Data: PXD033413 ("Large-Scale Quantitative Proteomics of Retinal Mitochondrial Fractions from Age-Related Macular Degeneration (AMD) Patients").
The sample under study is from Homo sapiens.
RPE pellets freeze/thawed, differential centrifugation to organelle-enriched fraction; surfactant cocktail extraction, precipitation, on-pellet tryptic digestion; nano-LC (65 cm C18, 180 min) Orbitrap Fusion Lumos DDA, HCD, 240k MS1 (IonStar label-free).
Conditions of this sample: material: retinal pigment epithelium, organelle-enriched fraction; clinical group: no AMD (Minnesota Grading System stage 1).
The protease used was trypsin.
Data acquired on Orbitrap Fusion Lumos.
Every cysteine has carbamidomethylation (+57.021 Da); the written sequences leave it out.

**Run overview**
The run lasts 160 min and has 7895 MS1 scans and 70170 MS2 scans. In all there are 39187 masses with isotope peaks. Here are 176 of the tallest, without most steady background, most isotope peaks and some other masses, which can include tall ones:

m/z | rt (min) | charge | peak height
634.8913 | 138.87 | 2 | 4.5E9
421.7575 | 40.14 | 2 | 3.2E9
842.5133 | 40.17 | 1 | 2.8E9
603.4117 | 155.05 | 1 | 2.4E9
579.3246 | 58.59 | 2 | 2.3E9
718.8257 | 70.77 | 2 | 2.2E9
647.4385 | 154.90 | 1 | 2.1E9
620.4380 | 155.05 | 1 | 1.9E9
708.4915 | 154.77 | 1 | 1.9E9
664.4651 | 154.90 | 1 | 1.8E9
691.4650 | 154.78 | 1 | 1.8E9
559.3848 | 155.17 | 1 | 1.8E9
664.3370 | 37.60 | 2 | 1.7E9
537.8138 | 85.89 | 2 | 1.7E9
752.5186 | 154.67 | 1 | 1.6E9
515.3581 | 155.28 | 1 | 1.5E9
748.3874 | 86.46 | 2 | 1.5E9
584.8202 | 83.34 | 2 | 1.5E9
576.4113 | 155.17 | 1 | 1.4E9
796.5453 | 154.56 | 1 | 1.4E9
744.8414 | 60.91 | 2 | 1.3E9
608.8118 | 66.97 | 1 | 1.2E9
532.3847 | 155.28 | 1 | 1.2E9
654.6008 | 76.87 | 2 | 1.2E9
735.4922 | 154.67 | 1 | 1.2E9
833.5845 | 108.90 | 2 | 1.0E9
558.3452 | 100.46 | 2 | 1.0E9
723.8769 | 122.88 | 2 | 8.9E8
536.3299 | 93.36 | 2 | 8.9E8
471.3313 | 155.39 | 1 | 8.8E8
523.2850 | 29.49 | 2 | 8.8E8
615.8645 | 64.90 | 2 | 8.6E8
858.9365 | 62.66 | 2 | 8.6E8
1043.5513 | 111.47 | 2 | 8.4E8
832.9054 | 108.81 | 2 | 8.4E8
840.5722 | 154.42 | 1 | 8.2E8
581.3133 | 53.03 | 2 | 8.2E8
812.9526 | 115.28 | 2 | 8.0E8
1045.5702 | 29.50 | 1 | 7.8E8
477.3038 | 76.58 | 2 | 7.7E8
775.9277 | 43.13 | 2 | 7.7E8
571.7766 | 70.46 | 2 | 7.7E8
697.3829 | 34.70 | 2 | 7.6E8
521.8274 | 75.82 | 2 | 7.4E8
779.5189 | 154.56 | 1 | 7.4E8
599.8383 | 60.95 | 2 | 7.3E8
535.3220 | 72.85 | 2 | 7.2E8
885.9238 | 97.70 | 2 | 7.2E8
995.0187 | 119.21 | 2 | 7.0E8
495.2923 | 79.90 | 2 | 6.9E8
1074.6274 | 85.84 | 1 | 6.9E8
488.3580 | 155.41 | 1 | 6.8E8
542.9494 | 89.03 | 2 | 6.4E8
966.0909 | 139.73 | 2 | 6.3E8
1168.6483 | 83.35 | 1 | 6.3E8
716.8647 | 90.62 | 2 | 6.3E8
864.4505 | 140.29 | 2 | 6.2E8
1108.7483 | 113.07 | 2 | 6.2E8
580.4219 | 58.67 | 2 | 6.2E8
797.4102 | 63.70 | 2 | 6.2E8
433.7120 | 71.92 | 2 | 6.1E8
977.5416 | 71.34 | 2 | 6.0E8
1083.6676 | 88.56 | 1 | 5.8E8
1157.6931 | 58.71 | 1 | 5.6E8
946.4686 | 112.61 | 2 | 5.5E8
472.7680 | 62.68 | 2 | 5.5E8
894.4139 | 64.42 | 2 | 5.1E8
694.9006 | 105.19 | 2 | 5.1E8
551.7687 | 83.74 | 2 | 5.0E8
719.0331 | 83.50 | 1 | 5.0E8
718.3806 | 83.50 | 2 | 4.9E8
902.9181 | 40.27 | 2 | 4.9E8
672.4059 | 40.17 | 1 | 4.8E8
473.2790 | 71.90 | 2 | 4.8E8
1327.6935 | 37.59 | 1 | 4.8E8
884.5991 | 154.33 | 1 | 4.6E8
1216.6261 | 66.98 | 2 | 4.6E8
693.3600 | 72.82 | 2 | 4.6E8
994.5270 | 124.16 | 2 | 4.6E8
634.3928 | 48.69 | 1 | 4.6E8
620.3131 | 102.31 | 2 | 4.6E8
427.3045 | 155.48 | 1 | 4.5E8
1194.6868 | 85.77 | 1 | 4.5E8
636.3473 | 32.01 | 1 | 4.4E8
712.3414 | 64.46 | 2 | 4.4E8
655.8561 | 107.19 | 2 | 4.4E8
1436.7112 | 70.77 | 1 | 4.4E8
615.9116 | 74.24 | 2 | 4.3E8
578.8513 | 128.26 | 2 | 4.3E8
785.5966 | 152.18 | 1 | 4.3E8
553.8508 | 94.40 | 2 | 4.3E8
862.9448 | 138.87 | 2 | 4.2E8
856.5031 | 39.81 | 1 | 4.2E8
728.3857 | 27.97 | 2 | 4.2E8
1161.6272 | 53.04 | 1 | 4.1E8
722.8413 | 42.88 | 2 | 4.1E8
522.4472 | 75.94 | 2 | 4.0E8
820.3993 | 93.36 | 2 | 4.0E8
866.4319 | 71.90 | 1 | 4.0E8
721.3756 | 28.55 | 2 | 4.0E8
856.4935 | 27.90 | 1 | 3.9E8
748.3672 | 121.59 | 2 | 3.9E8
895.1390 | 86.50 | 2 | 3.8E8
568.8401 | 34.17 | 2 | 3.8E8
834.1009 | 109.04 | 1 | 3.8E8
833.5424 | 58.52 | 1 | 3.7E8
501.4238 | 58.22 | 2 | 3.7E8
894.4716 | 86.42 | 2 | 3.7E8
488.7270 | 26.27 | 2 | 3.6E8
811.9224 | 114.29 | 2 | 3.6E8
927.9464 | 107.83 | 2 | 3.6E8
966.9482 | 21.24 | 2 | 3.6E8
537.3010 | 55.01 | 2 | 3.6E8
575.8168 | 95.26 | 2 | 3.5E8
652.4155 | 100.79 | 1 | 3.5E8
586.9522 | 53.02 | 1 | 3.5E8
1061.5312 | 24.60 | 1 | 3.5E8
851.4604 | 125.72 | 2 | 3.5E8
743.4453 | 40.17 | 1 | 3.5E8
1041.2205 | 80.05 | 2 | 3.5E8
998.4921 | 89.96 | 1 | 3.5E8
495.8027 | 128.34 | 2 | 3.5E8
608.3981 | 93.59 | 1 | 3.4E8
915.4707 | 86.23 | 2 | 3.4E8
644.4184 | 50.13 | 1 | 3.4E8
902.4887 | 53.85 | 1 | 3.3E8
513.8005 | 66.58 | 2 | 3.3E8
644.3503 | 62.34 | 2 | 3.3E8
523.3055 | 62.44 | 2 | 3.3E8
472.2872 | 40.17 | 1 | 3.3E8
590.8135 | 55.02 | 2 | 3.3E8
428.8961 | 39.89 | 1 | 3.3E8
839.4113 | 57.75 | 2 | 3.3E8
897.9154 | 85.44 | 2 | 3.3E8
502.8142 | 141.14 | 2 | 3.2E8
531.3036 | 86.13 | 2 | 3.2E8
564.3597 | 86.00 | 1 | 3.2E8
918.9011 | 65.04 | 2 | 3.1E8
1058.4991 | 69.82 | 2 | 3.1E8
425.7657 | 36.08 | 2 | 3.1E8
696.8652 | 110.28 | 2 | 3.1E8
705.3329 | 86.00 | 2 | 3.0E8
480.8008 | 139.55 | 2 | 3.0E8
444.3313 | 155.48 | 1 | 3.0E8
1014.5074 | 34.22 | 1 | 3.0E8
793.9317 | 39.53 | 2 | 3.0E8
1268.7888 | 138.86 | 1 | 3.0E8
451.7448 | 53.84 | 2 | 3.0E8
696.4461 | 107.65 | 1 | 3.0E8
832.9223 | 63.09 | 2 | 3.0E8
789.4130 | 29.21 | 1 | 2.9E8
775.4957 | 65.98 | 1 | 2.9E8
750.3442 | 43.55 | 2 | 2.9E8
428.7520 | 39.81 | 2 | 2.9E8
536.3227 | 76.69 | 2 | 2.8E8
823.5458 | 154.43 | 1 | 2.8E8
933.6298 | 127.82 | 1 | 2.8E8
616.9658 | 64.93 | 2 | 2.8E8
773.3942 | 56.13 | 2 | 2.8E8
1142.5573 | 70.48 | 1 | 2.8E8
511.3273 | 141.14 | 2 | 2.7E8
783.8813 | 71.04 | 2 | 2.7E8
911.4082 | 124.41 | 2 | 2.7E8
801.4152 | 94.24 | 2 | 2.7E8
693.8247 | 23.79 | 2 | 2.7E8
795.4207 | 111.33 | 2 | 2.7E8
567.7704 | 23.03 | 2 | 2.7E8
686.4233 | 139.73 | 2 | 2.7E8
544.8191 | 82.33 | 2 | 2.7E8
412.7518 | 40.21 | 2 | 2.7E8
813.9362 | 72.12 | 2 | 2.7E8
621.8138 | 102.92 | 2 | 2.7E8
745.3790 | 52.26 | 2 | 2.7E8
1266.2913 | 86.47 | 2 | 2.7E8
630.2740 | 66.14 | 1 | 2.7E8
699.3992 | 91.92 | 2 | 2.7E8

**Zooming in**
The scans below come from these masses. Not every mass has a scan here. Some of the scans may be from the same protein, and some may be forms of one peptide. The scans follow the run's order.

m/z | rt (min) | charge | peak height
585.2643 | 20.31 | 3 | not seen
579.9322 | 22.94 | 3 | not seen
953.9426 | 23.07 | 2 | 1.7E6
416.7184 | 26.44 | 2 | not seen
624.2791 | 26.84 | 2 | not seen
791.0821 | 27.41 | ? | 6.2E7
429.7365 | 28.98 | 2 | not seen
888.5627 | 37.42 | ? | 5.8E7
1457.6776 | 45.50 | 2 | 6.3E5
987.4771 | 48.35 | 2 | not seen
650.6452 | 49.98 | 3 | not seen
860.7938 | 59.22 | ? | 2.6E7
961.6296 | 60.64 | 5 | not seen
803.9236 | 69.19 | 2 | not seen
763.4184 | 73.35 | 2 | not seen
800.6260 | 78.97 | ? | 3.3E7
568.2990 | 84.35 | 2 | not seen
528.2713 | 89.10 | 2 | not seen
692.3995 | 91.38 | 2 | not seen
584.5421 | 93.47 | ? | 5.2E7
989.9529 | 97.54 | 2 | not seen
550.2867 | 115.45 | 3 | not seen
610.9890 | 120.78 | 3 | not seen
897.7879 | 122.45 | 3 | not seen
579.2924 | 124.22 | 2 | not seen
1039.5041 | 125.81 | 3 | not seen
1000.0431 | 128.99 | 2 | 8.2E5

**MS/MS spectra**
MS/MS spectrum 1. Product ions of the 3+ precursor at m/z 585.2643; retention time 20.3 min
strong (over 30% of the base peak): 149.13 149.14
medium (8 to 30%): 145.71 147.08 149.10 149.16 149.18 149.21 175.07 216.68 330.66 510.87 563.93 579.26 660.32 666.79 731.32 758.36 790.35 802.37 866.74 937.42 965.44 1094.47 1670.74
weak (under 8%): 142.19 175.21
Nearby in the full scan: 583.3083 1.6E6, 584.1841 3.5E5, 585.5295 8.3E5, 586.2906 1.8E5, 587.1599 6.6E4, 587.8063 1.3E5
Ion assignments: y(5) (660.32), y(5)^2+ (330.66), y(13)^2+ (790.35), b(2) +SS (175.07), b(7) (731.32), b(8) +A (802.37), b(9) +Y (965.44), b(10) +E (1094.47), b(12)^2+ +HT (666.79), y(13)-64^2+ (758.36), a(2) (147.08), parent-64^3+ (563.93), parent-18^3+ (579.26)
Potential peptides:
1. SSTSRPDAYEHTQM(+15.99)K (confidence 90%)

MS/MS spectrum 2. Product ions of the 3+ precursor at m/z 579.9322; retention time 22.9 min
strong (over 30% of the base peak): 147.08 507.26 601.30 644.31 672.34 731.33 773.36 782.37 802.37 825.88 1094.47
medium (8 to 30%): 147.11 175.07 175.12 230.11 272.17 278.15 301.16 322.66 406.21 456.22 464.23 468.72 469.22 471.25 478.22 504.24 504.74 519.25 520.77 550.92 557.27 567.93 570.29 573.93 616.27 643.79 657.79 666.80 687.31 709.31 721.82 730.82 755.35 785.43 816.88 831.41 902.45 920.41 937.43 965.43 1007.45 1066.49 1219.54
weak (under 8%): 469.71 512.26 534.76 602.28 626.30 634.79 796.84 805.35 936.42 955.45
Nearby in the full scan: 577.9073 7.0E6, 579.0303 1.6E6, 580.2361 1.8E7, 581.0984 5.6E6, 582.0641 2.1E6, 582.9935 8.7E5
Relative to scan 1, the neutral mass is about 16.00 Da lighter. The peaks in common include scan 1's b(2), b(7), b(8), b(9) and b(10). Moved by the same mass, divided by the ion's charge: scan 1's y(5) to 644.31, y(5)^2+ to 322.66, y(13)^2+ to 782.37.
Ion assignments: y(1) +K (147.11), y(2) +M (278.15), y(3) +Q (406.21), y(4) +T (507.26), y(5) +H (644.31), y(5)^2+ (322.66), y(6) +E (773.36), y(7) +Y (936.42), y(7)^2+ (468.72), y(10) +PDA (1219.54), y(13)^2+ +TSR (782.37), y(14)^2+ +S (825.88), y(14)^3+ (550.92), b(2) +SS (175.07), b(5) +TSR (519.25), b(7) +PD (731.33), b(8) +A (802.37), b(9) +Y (965.43), b(10) +E (1094.47), b(11)^2+ +H (616.27), b(13)^2+ +TQ (730.82), y(5)-18 (626.30), y(6)-18 (755.35), y(14)-18^2+ (816.88), b(12)-18^2+ (657.79), b(13)-18^2+ (721.82), a(2) (147.08), parent-18^3+ (573.93), internal-TQ (230.11)
Potential peptides:
1. SSTSRPDAYEHTQMK (confidence 99%)

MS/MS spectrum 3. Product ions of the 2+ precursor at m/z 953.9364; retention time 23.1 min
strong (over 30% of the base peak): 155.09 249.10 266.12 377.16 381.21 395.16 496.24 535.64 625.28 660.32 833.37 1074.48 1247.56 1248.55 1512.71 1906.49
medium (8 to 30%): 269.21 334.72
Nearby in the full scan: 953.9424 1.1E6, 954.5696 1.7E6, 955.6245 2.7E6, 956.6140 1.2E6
Ion assignments: y(3) +SFK (381.21), y(4) +D (496.24), y(5) +E (625.28), y(7) +AH (833.37), y(11) (1247.56), y(13) +HK (1512.71), b(2) +HQ (266.12), b(3) +E (395.16), b(5) +HK (660.32), b(9) (1074.48), b(2)-17 (249.10), b(3)-18 (377.16)
Potential peptides:
1. HQEHKGEIDAHEDSFK (confidence 90%)

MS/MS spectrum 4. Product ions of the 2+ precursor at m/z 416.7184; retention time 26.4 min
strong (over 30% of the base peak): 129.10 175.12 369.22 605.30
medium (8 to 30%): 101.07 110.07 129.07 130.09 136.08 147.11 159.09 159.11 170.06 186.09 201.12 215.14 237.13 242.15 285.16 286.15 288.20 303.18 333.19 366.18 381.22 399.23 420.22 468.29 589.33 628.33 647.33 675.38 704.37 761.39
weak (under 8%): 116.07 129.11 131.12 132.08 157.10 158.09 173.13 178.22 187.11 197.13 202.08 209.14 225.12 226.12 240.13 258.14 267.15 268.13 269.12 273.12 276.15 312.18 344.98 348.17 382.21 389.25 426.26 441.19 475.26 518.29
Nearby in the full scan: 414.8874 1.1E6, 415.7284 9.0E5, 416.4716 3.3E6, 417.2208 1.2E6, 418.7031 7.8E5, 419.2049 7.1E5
Ion assignments: y(1) +K (147.11), y(2) +W (333.19), y(3) +S (420.22), y(5) +GQ (605.30), y(6) +V (704.37), y(7) +G (761.39), b(2) +AG (129.07), b(4) +VG (285.16), y(1)-18 (129.10), y(1)-17 (130.09), b(4)-18 (267.15), a(2) (101.07), internal-GQS (273.12), W immonium (159.09)
Potential peptides:
1. AGVGQSWK (confidence 99%)

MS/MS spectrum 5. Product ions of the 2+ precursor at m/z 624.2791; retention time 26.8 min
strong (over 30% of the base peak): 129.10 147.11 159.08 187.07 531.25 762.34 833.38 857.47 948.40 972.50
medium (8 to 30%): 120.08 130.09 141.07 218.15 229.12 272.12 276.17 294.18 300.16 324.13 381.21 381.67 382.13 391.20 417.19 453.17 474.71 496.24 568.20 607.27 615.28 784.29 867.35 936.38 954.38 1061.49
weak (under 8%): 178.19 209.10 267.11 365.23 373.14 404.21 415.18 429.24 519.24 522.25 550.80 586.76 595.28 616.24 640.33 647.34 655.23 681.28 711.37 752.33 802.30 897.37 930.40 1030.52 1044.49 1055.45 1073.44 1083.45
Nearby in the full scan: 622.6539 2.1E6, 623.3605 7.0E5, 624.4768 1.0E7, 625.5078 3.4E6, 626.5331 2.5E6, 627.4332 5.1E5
Against scan 3, the neutral mass is about 659.31 Da lighter. The peaks in common include scan 3's y(3), y(4) and y(7).
Ion assignments: y(1) +K (147.11), y(2) +F (294.18), y(3) +S (381.21), y(4) +D (496.24), y(6) +HE (762.34), y(6)^2+ (381.67), y(7) +A (833.38), y(7)^2+ (417.19), y(8) +D (948.40), y(8)^2+ (474.71), y(9) +I (1061.49), y(9)^2+ (531.25), b(2) +GE (187.07), b(3) +I (300.16), b(4) +D (415.18), b(7) +AHE (752.33), b(8) +D (867.35), b(9) +S (954.38), y(1)-18 (129.10), y(1)-17 (130.09), y(2)-18 (276.17), y(5)-18 (607.27), y(8)-18 (930.40), y(9)-18^2+ (522.25), y(10)-18^2+ (586.76), a(2) (159.08), parent-18^2+ (615.28), internal-AH (209.10), internal-ID (229.12), internal-HE (267.11), internal-DAH (324.13), internal-HED (382.13), internal-DAHE (453.17), F immonium (120.08)
Potential peptides:
1. GEIDAHEDSFK (confidence 99%)

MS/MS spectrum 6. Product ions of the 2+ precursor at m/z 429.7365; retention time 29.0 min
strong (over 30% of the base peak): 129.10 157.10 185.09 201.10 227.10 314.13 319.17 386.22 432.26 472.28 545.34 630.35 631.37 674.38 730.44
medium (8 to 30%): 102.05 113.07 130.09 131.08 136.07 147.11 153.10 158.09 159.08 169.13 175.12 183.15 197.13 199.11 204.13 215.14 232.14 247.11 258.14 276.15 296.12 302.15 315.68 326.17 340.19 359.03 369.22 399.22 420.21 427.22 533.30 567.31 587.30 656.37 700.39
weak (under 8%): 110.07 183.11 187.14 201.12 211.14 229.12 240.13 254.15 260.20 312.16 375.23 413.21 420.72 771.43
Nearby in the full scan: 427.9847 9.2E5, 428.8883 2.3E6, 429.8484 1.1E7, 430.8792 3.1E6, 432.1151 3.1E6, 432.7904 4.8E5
Ion assignments: y(1) +R (175.12), y(2) +G (232.14), y(3) +S (319.17), y(4) +I (432.26), y(5) +I (545.34), y(6) +E (674.38), y(7) +P (771.43), y(7)^2+ (386.22), b(2) +SP (185.09), b(3) +E (314.13), b(4) +I (427.22), y(1)-17 (158.09), y(3)-17 (302.15), y(6)-18 (656.37), b(3)-18 (296.12), a(2) (157.10), a(4) (399.22), internal-IS-18 (183.11), internal-PE-28 (199.11), internal-IS (201.12), internal-PE (227.10), internal-ISG-18 (240.13), internal-ISG (258.14), internal-PEI (340.19), E immonium (102.05)
Potential peptides:
1. SPEIISGR (confidence 99%)
Probably mixed in: GTLDPVEK/2 at m/z 429.73, with y(1) (147.11), b(2) (159.08), y(2) (276.15), y(3) (375.23), y(4) (472.28), y(5) (587.30), y(6) (700.39)

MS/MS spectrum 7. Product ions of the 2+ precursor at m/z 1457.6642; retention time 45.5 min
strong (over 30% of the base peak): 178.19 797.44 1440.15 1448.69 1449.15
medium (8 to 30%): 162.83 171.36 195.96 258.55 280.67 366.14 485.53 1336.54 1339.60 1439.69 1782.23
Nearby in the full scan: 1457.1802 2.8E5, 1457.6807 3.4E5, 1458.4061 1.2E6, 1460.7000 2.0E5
Ion assignments: no ion series assigned
Potential peptides: no confident match

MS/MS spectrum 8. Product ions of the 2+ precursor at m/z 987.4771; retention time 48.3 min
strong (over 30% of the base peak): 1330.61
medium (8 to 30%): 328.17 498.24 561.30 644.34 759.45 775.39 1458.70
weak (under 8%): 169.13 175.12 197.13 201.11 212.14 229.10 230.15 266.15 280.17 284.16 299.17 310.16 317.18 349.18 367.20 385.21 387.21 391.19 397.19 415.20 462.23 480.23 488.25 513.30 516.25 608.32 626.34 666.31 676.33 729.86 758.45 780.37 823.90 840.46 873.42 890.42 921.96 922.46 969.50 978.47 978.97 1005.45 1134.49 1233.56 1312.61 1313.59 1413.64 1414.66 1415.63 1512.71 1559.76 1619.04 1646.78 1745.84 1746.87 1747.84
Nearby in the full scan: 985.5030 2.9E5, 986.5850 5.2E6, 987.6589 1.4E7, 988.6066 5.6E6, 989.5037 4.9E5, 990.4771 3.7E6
Ion assignments: y(1) +R (175.12), y(3) +SE (391.19), y(4) +A (462.23), y(5) +V (561.30), y(6) +D (676.33), y(7) +V (775.39), y(8) +D (890.42), y(9) +D (1005.45), y(10) +E (1134.49), y(11) +V (1233.56), y(12) +P (1330.61), y(13) +K (1458.70), y(13)^2+ (729.86), y(14) +T (1559.76), y(15) +S (1646.78), y(15)^2+ (823.90), y(16) +V (1745.84), y(16)^2+ (873.42), y(17)^2+ +P (921.96), b(2) +MP (229.10), b(3) +V (328.17), b(4) +S (415.20), b(5) +T (516.25), b(6) +K (644.34), b(8) +PV (840.46), b(9) +E (969.50), b(13) (1413.64), b(14) +V (1512.71), y(12)-18 (1312.61), y(12)-17 (1313.59), b(3)-18 (310.16), b(4)-18 (397.19), b(5)-18 (498.24), b(6)-18 (626.34), a(2) (201.11), a(4) (387.21), a(5) (488.25), parent-18^2+ (978.47), parent-17^2+ (978.97), internal-PV-28 (169.13), internal-PV (197.13), internal-TK-18 (212.14), internal-TK (230.15), internal-PVS-18 (266.15), internal-PVS (284.16), internal-STK-18 (299.17), internal-STK (317.18), internal-PVST (385.21), internal-PVSTK (513.30), y(17)^2+ isotope (922.46)
Potential peptides:
1. MPVSTKPVEDDVDVASER (confidence 99%)

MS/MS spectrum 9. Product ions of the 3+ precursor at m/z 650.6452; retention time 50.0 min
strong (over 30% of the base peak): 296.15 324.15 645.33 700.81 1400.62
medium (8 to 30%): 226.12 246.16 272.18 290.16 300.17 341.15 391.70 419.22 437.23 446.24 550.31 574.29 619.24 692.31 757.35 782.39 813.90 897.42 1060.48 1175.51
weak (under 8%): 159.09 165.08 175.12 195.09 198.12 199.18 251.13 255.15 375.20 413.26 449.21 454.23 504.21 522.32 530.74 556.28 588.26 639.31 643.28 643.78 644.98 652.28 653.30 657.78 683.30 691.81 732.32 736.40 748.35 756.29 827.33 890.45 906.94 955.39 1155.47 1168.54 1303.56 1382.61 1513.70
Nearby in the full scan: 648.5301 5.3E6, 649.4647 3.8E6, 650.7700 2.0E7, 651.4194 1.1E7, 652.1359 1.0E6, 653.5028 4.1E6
Ion assignments: y(1) +R (175.12), y(2) +A (246.16), y(3) +E (375.20), y(4) +A (446.24), y(5) +Q (574.29), y(6) +A (645.33), y(7) +H (782.39), y(7)^2+ (391.70), y(8) +D (897.42), y(8)^2+ (449.21), y(9) +Y (1060.48), y(9)^2+ (530.74), y(10) +D (1175.51), y(10)^2+ (588.26), y(11) +Q (1303.56), y(11)^2+ (652.28), y(12) +P (1400.62), y(12)^2+ (700.81), y(13) +L (1513.70), y(13)^2+ (757.35), y(14)^2+ +I (813.90), y(15)^2+ +W (906.94), b(2) +HW (324.15), b(3) +I (437.23), b(4) +L (550.31), b(7) +PQD (890.45), b(9) +YD (1168.54), b(10)^2+ +H (653.30), y(5)-18 (556.28), y(11)-18^2+ (643.28), y(11)-17^2+ (643.78), y(12)-18 (1382.61), y(12)-18^2+ (691.81), y(13)-18^2+ (748.35), b(3)-18 (419.22), a(2) (296.15), a(4) (522.32), internal-PQ-28 (198.12), internal-PQ (226.12), internal-WI-28 (272.18), internal-WI (300.17), internal-PQD (341.15), internal-WIL (413.26), internal-LPQD (454.23), internal-PQDY (504.21), internal-PQDYD (619.24), internal-PQDYDH (756.29), W immonium (159.09), y(12)-18^2+ isotope (692.31)
Potential peptides:
1. HWILPQDYDHAQAEAR (confidence 99%)

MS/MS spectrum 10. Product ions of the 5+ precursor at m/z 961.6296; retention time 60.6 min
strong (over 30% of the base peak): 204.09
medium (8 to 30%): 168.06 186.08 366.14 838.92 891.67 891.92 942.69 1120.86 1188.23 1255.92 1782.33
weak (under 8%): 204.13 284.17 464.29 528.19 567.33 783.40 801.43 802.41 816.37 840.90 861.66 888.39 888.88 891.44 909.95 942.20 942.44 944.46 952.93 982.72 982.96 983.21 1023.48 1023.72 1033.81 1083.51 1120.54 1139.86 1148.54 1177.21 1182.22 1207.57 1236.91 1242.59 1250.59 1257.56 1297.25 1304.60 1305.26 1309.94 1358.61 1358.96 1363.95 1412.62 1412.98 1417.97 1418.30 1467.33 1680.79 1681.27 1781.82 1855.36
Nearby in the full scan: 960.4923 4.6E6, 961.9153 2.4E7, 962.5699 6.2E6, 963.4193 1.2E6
Ion assignments: y(2) +GK (204.13), y(4) +FL (464.29), y(7) +HEA (801.43), y(10) +QYD (1207.57), b(5) (567.33), b(7) +SE (783.40), b(15)^2+ (838.92), oxonium HexNAc-2H2O (168.06), oxonium HexNAc-H2O (186.08), oxonium HexNAc (204.09), oxonium HexHexNAc (366.14), oxonium Hex2HexNAc (528.19), Y2^4+ (942.20), Y3^4+ (982.72), Y0^3+ (1120.54), Y1^3+ (1188.23), Y1+Fuc^3+ (1236.91), Y2^3+ (1255.92), Y2+Fuc^3+ (1304.60), Y3^3+ (1309.94), Y4^3+ (1363.95), Y5^3+ (1417.97), Y1^2+ (1781.82), Y2^4+ isotope (942.44), Y2^4+ 2nd isotope (942.69), Y5^3+ isotope (1418.30), Y1^2+ isotope (1782.33)
Potential peptides:
1. VVRPDSELGERPPEDN(+1444.53)QSFQYDHEAFLGK (confidence 90%)

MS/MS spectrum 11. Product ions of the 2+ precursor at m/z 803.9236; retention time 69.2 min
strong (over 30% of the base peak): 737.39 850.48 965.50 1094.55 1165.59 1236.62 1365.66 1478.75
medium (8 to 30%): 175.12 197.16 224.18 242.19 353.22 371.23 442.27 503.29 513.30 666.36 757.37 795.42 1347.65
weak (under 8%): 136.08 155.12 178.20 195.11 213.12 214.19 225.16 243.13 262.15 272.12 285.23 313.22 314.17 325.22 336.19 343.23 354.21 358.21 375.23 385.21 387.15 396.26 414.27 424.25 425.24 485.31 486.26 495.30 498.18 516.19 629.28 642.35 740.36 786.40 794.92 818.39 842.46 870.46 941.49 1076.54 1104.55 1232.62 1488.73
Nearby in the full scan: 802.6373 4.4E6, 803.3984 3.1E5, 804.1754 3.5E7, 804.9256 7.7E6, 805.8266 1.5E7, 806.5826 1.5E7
Ion assignments: y(1) +R (175.12), y(2) +S (262.15), y(3) +L (375.23), y(4) +Q (503.29), y(5) +Y (666.36), y(6) +A (737.39), y(7) +I (850.48), y(8) +D (965.50), y(9) +E (1094.55), y(10) +A (1165.59), y(11) +A (1236.62), y(12) +E (1365.66), y(13) +L (1478.75), b(2) +KL (242.19), b(3) +E (371.23), b(4) +A (442.27), b(5) +A (513.30), b(6) +E (642.35), b(7) +D (757.37), b(8) +I (870.46), b(9) +A (941.49), b(10) +Y (1104.55), b(11) +Q (1232.62), y(3)-17 (358.21), y(9)-18 (1076.54), y(12)-18 (1347.65), b(2)-18 (224.18), b(2)-17 (225.16), b(3)-18 (353.22), b(3)-17 (354.21), b(4)-18 (424.25), b(4)-17 (425.24), b(5)-18 (495.30), a(2) (214.19), a(3) (343.23), a(4) (414.27), a(5) (485.31), a(8) (842.46), parent-18^2+ (794.92), parent-17^2+ (795.42), internal-LE (243.13), internal-EAA (272.12), internal-LEA (314.17), internal-LEAA (385.21), internal-AAED (387.15), Y immonium (136.08)
Potential peptides:
1. KLEAAEDIAYQLSR (confidence 99%)

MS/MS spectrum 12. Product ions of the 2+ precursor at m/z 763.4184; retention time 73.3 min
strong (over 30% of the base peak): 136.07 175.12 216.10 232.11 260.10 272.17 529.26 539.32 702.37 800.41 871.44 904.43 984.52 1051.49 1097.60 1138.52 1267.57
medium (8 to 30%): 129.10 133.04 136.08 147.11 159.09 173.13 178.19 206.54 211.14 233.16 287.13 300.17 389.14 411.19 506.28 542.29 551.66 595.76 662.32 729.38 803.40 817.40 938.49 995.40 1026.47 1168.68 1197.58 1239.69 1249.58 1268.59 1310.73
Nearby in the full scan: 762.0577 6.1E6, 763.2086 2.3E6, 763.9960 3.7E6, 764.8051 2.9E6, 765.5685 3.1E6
Ion assignments: y(1) +R (175.12), y(4) +PEQ (529.26), y(6) +TV (729.38), y(7) +A (800.41), y(8) +A (871.44), y(9) +L (984.52), y(10) +L (1097.60), y(12) +AA (1239.69), y(13) +A (1310.73), b(2) +SQ (216.10), b(3) +A (287.13), b(6) +AAL (542.29), b(5)-18 (411.19)
Potential peptides:
1. SQAAALLAATVPEQR (confidence 99%)

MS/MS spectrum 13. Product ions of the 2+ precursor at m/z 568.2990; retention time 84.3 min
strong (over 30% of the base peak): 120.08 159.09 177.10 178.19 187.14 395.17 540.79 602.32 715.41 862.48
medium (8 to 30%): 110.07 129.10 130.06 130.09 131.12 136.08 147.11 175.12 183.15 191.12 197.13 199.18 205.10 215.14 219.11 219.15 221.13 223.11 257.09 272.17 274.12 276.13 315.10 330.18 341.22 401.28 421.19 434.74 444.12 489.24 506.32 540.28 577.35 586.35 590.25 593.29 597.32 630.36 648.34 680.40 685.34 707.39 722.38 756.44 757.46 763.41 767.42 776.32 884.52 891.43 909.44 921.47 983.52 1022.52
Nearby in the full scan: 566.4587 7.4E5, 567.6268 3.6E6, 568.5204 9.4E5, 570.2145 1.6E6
Ion assignments: y(1) +R (175.12), y(4) +QAD (489.24), y(5) +L (602.32), y(6) +L (715.41), y(7) +F (862.48), b(2) +LC (274.12), b(3) +F (421.19), F immonium (120.08)
Potential peptides:
1. LCFLLQADR (confidence 99%)

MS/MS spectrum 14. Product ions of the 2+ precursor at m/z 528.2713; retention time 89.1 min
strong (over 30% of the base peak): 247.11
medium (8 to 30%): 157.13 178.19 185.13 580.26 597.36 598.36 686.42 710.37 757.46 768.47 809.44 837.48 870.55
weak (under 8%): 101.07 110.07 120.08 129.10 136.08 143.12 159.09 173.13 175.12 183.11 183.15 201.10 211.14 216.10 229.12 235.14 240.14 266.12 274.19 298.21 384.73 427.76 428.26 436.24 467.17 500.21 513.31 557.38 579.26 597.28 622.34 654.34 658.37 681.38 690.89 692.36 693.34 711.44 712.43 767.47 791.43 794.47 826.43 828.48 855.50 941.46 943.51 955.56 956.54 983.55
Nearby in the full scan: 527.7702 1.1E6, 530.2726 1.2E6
Ion assignments: y(2) +PM (247.11), b(2) +QH (266.12), b(5) +SMI (597.28), b(6) +L (710.37), b(7) +V (809.44), b(4)-17 (467.17), b(5)-18 (579.26), b(5)-17 (580.26), b(6)-18 (692.36), b(6)-17 (693.34), b(7)-18 (791.43), a(1) (101.07), H immonium (110.07)
Potential peptides:
1. QHSMILVPM (confidence 95%)

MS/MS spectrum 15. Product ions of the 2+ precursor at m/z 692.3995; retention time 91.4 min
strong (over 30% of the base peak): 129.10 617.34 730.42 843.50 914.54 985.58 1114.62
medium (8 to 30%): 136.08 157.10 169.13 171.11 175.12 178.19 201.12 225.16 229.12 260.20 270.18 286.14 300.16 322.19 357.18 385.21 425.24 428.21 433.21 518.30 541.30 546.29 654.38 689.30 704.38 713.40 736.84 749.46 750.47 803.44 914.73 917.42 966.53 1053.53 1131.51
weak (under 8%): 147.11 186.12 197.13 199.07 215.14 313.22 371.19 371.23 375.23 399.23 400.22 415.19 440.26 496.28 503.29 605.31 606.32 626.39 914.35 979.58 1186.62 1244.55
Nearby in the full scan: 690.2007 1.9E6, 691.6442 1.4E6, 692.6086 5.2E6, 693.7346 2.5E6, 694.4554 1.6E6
Ion assignments: y(1) +R (175.12), y(4) +TNL (503.29), y(5) +N (617.34), y(6) +I (730.42), y(7) +L (843.50), y(8) +A (914.54), y(9) +A (985.58), y(10) +E (1114.62), b(2) +LG (171.11), b(3) +V (270.18), b(4) +E (399.23), b(6) +AA (541.30), b(7) +L (654.38), y(3)-17 (385.21), y(6)-17 (713.40), a(7) (626.39), internal-GV-28 (129.10), internal-GV (157.10), internal-VE-28 (201.12), internal-VE (229.12), internal-GVE (286.14), internal-VEA (300.16), internal-GVEA (357.18)
Potential peptides:
1. LGVEAALINTNLR (confidence 99%)

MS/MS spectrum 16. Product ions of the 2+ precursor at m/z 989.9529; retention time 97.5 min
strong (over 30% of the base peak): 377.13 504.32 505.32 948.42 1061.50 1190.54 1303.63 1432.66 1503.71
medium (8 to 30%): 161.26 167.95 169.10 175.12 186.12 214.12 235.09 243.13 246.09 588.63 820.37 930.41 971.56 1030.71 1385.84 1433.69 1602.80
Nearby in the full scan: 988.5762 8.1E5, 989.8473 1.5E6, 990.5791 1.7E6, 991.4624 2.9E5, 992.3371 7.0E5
Ion assignments: y(1) +R (175.12), y(6) (820.37), y(7) +Q (948.42), y(8) +L (1061.50), y(9) +E (1190.54), y(10) +L (1303.63), y(11) +E (1432.66), y(12) +A (1503.71), y(13) +V (1602.80), b(3) +MMN (377.13), y(7)-18 (930.41), a(2) (235.09), internal-NV-28 (186.12), internal-NV (214.12), internal-EL (243.13), internal-MN (246.09)
Potential peptides:
1. MMNVAELELQNCELER (confidence 98%)

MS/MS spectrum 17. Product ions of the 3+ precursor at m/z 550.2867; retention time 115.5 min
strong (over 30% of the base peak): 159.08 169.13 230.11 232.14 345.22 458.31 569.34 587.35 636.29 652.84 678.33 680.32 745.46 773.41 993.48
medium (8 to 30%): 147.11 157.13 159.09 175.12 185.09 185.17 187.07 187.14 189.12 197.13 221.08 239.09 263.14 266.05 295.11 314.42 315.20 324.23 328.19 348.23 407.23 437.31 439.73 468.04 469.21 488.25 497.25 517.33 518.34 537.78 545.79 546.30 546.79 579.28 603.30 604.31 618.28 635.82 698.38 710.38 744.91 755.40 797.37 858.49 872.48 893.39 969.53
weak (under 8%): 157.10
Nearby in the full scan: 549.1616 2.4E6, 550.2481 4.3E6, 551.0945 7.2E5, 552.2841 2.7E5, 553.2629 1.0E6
Ion assignments: y(1) +R (175.12), y(2) +G (232.14), y(3) +L (345.22), y(4) +L (458.31), y(5) +E (587.35), y(7) +GE(+23.96) (797.37), y(9) +PV (993.48), y(9)^2+ (497.25), y(10)^2+ +V (546.79), y(13)^2+ +IVD (710.38), b(2) +TG (159.08), b(3) +A (230.11), y(5)-18 (569.34), y(9)-18^2+ (488.25), y(10)-18^2+ (537.78)
Potential peptides:
1. TGAIVDVPVGEELLGR with an aluminium ion in place of three protons (+23.958 Da); the site is not settled (confidence 90%)

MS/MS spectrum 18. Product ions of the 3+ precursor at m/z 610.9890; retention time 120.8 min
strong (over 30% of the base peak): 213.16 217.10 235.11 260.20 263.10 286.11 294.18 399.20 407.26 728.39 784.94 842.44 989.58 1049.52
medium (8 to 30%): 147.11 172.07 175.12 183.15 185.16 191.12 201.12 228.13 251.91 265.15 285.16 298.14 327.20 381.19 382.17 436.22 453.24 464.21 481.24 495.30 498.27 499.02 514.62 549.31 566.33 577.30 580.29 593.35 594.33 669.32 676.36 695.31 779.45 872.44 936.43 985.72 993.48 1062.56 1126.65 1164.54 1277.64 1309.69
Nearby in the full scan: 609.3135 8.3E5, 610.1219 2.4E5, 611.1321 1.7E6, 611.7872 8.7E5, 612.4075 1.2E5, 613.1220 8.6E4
Ion assignments: y(1) +K (147.11), y(2) +L (260.20), y(3) +F (407.26), y(7) (779.45), y(9) +PL (989.58), y(9)^2+ (495.30), y(13)^2+ (728.39), y(14)^2+ +L (784.94), y(15)^2+ +D (842.44), b(2) +FD (263.10), y(12)-17^2+ (676.36), a(2) (235.11)
Potential peptides:
1. FDLSQNHPLGMAIFLK (confidence 99%)

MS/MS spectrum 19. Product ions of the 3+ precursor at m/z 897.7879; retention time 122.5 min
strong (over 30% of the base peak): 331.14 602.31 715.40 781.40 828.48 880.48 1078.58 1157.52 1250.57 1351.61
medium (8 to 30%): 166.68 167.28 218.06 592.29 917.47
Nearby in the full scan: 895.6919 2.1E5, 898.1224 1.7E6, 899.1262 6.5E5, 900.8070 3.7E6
Ion assignments: y(6) (602.31), y(7) +L (715.40), y(8) +I (828.48), y(10) +SY (1078.58), b(7) (781.40), b(8) +V (880.48), b(11)^2+ +SDT (592.29)
Potential peptides:
1. HVASCLLVSDTSTELSYILPSEAAK (confidence 90%)

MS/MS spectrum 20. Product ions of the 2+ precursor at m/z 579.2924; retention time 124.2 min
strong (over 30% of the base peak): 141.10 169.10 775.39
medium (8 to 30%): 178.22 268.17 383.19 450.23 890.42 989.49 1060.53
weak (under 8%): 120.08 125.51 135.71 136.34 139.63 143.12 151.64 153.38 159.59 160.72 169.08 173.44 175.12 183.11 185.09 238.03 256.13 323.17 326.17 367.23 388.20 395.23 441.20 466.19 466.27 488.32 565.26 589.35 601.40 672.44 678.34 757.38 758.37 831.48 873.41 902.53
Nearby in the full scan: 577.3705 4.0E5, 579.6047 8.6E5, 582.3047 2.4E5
Ion assignments: y(1) +R (175.12), y(4) +STS (450.23), y(5) +D (565.26), y(6) +L (678.34), y(7) +P (775.39), y(7)^2+ (388.20), y(8) +D (890.42), y(9) +V (989.49), y(10) +A (1060.53), b(2) +PA (169.10), b(3) +V (268.17), b(4) +D (383.19), y(7)-18 (757.38), y(7)-17 (758.37), a(2) (141.10), internal-DPL (326.17), internal-DPLD (441.20)
Potential peptides:
1. PAVDPLDSTSR (confidence 99%)

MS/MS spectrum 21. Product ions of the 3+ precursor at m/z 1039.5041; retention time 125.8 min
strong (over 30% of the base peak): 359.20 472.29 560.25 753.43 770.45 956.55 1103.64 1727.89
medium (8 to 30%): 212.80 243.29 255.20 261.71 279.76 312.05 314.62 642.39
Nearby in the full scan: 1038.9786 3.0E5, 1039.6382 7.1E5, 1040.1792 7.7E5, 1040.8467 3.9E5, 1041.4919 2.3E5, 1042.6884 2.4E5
Ion assignments: y(3) +PSR (359.20), y(4) +I (472.29), y(6) +AV (642.39), y(7) +Q (770.45), y(9) +SV (956.55)
Potential peptides:
1. TNTNEFLIDVDKGENYCFSVQAVIPSR (confidence 60%)

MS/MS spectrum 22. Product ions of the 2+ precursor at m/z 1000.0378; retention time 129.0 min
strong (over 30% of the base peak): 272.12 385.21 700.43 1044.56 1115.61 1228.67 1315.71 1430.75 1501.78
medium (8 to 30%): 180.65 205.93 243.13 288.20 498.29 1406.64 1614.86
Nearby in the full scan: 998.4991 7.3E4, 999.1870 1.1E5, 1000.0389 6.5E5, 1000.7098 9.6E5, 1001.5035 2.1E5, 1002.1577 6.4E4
Ion assignments: y(2) +LR (288.20), y(6) (700.43), y(10) (1044.56), y(11) +A (1115.61), y(12) +L (1228.67), y(13) +S (1315.71), y(14) +N(+0.98) (1430.75), y(15) +A (1501.78), y(16) +I (1614.86), b(3) +AAE (272.12), b(4) +L (385.21), b(5) +I (498.29), internal-EL (243.13)
Potential peptides:
1. AAELIAN(+0.98)SLATAGDGLIELR (confidence 99%)

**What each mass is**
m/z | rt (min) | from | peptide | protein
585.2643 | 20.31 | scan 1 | SSTSRPDAYEHTQM(+15.99)K | BCAP29
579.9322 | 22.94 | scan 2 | SSTSRPDAYEHTQMK | BCAP29
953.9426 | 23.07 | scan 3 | HQEHKGEIDAHEDSFK | SPTAN1
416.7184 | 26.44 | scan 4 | AGVGQSWK | F3
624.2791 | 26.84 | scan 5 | GEIDAHEDSFK | SPTAN1
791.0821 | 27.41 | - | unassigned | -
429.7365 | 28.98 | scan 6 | SPEIISGR | MPC1 (or a close relative)
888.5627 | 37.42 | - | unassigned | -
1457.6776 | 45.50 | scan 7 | unassigned | -
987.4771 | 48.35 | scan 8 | MPVSTKPVEDDVDVASER | ABCA2
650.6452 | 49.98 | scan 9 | HWILPQDYDHAQAEAR | RCN1
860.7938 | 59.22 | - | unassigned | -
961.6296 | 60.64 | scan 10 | VVRPDSELGERPPEDN(+1444.53)QSFQYDHEAFLGK | RCN1
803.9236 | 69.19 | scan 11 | KLEAAEDIAYQLSR | PHB1
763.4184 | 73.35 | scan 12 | SQAAALLAATVPEQR | DEPDC5
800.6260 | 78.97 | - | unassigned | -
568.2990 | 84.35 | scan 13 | LCFLLQADR | PDE6A
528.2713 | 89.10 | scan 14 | QHSMILVPM | ACAD11
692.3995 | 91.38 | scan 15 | LGVEAALINTNLR | SLC27A4
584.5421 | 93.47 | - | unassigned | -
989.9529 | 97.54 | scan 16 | MMNVAELELQNCELER | LRRC8D
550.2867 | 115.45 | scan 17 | TGAIVDVPVGEELLGR, carrying an aluminium ion in place of three protons (+23.958 Da) at an undetermined site | ATP5F1A
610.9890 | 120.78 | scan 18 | FDLSQNHPLGMAIFLK | FASN
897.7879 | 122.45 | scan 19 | HVASCLLVSDTSTELSYILPSEAAK | ABCA2
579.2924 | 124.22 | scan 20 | PAVDPLDSTSR | ATP5F1B
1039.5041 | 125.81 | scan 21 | TNTNEFLIDVDKGENYCFSVQAVIPSR (uncertain) | F3, if the peptide is right
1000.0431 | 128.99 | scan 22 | AAELIAN(+0.98)SLATAGDGLIELR | PHB1

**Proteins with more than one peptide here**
- Scans 3 and 5: 2 peptides of Spectrin alpha chain, non-erythrocytic 1 (SPTAN1, Q13813). These scans cover residues 403-418 of its 2472 residues.
- Scans 8 and 19: 2 peptides of ATP-binding cassette sub-family A member 2 (ABCA2, Q9BZC7). These scans cover residues 1260-1284 and 2020-2037 of its 2435 residues.
- Scans 9 and 10: 2 peptides of Reticulocalbin-1 (RCN1, Q15293). These scans cover residues 38-66 and 271-286 of its 331 residues.
- Scans 11 and 22: 2 peptides of Prohibitin 1 (PHB1, P35232). These scans cover residues 220-253 of its 272 residues.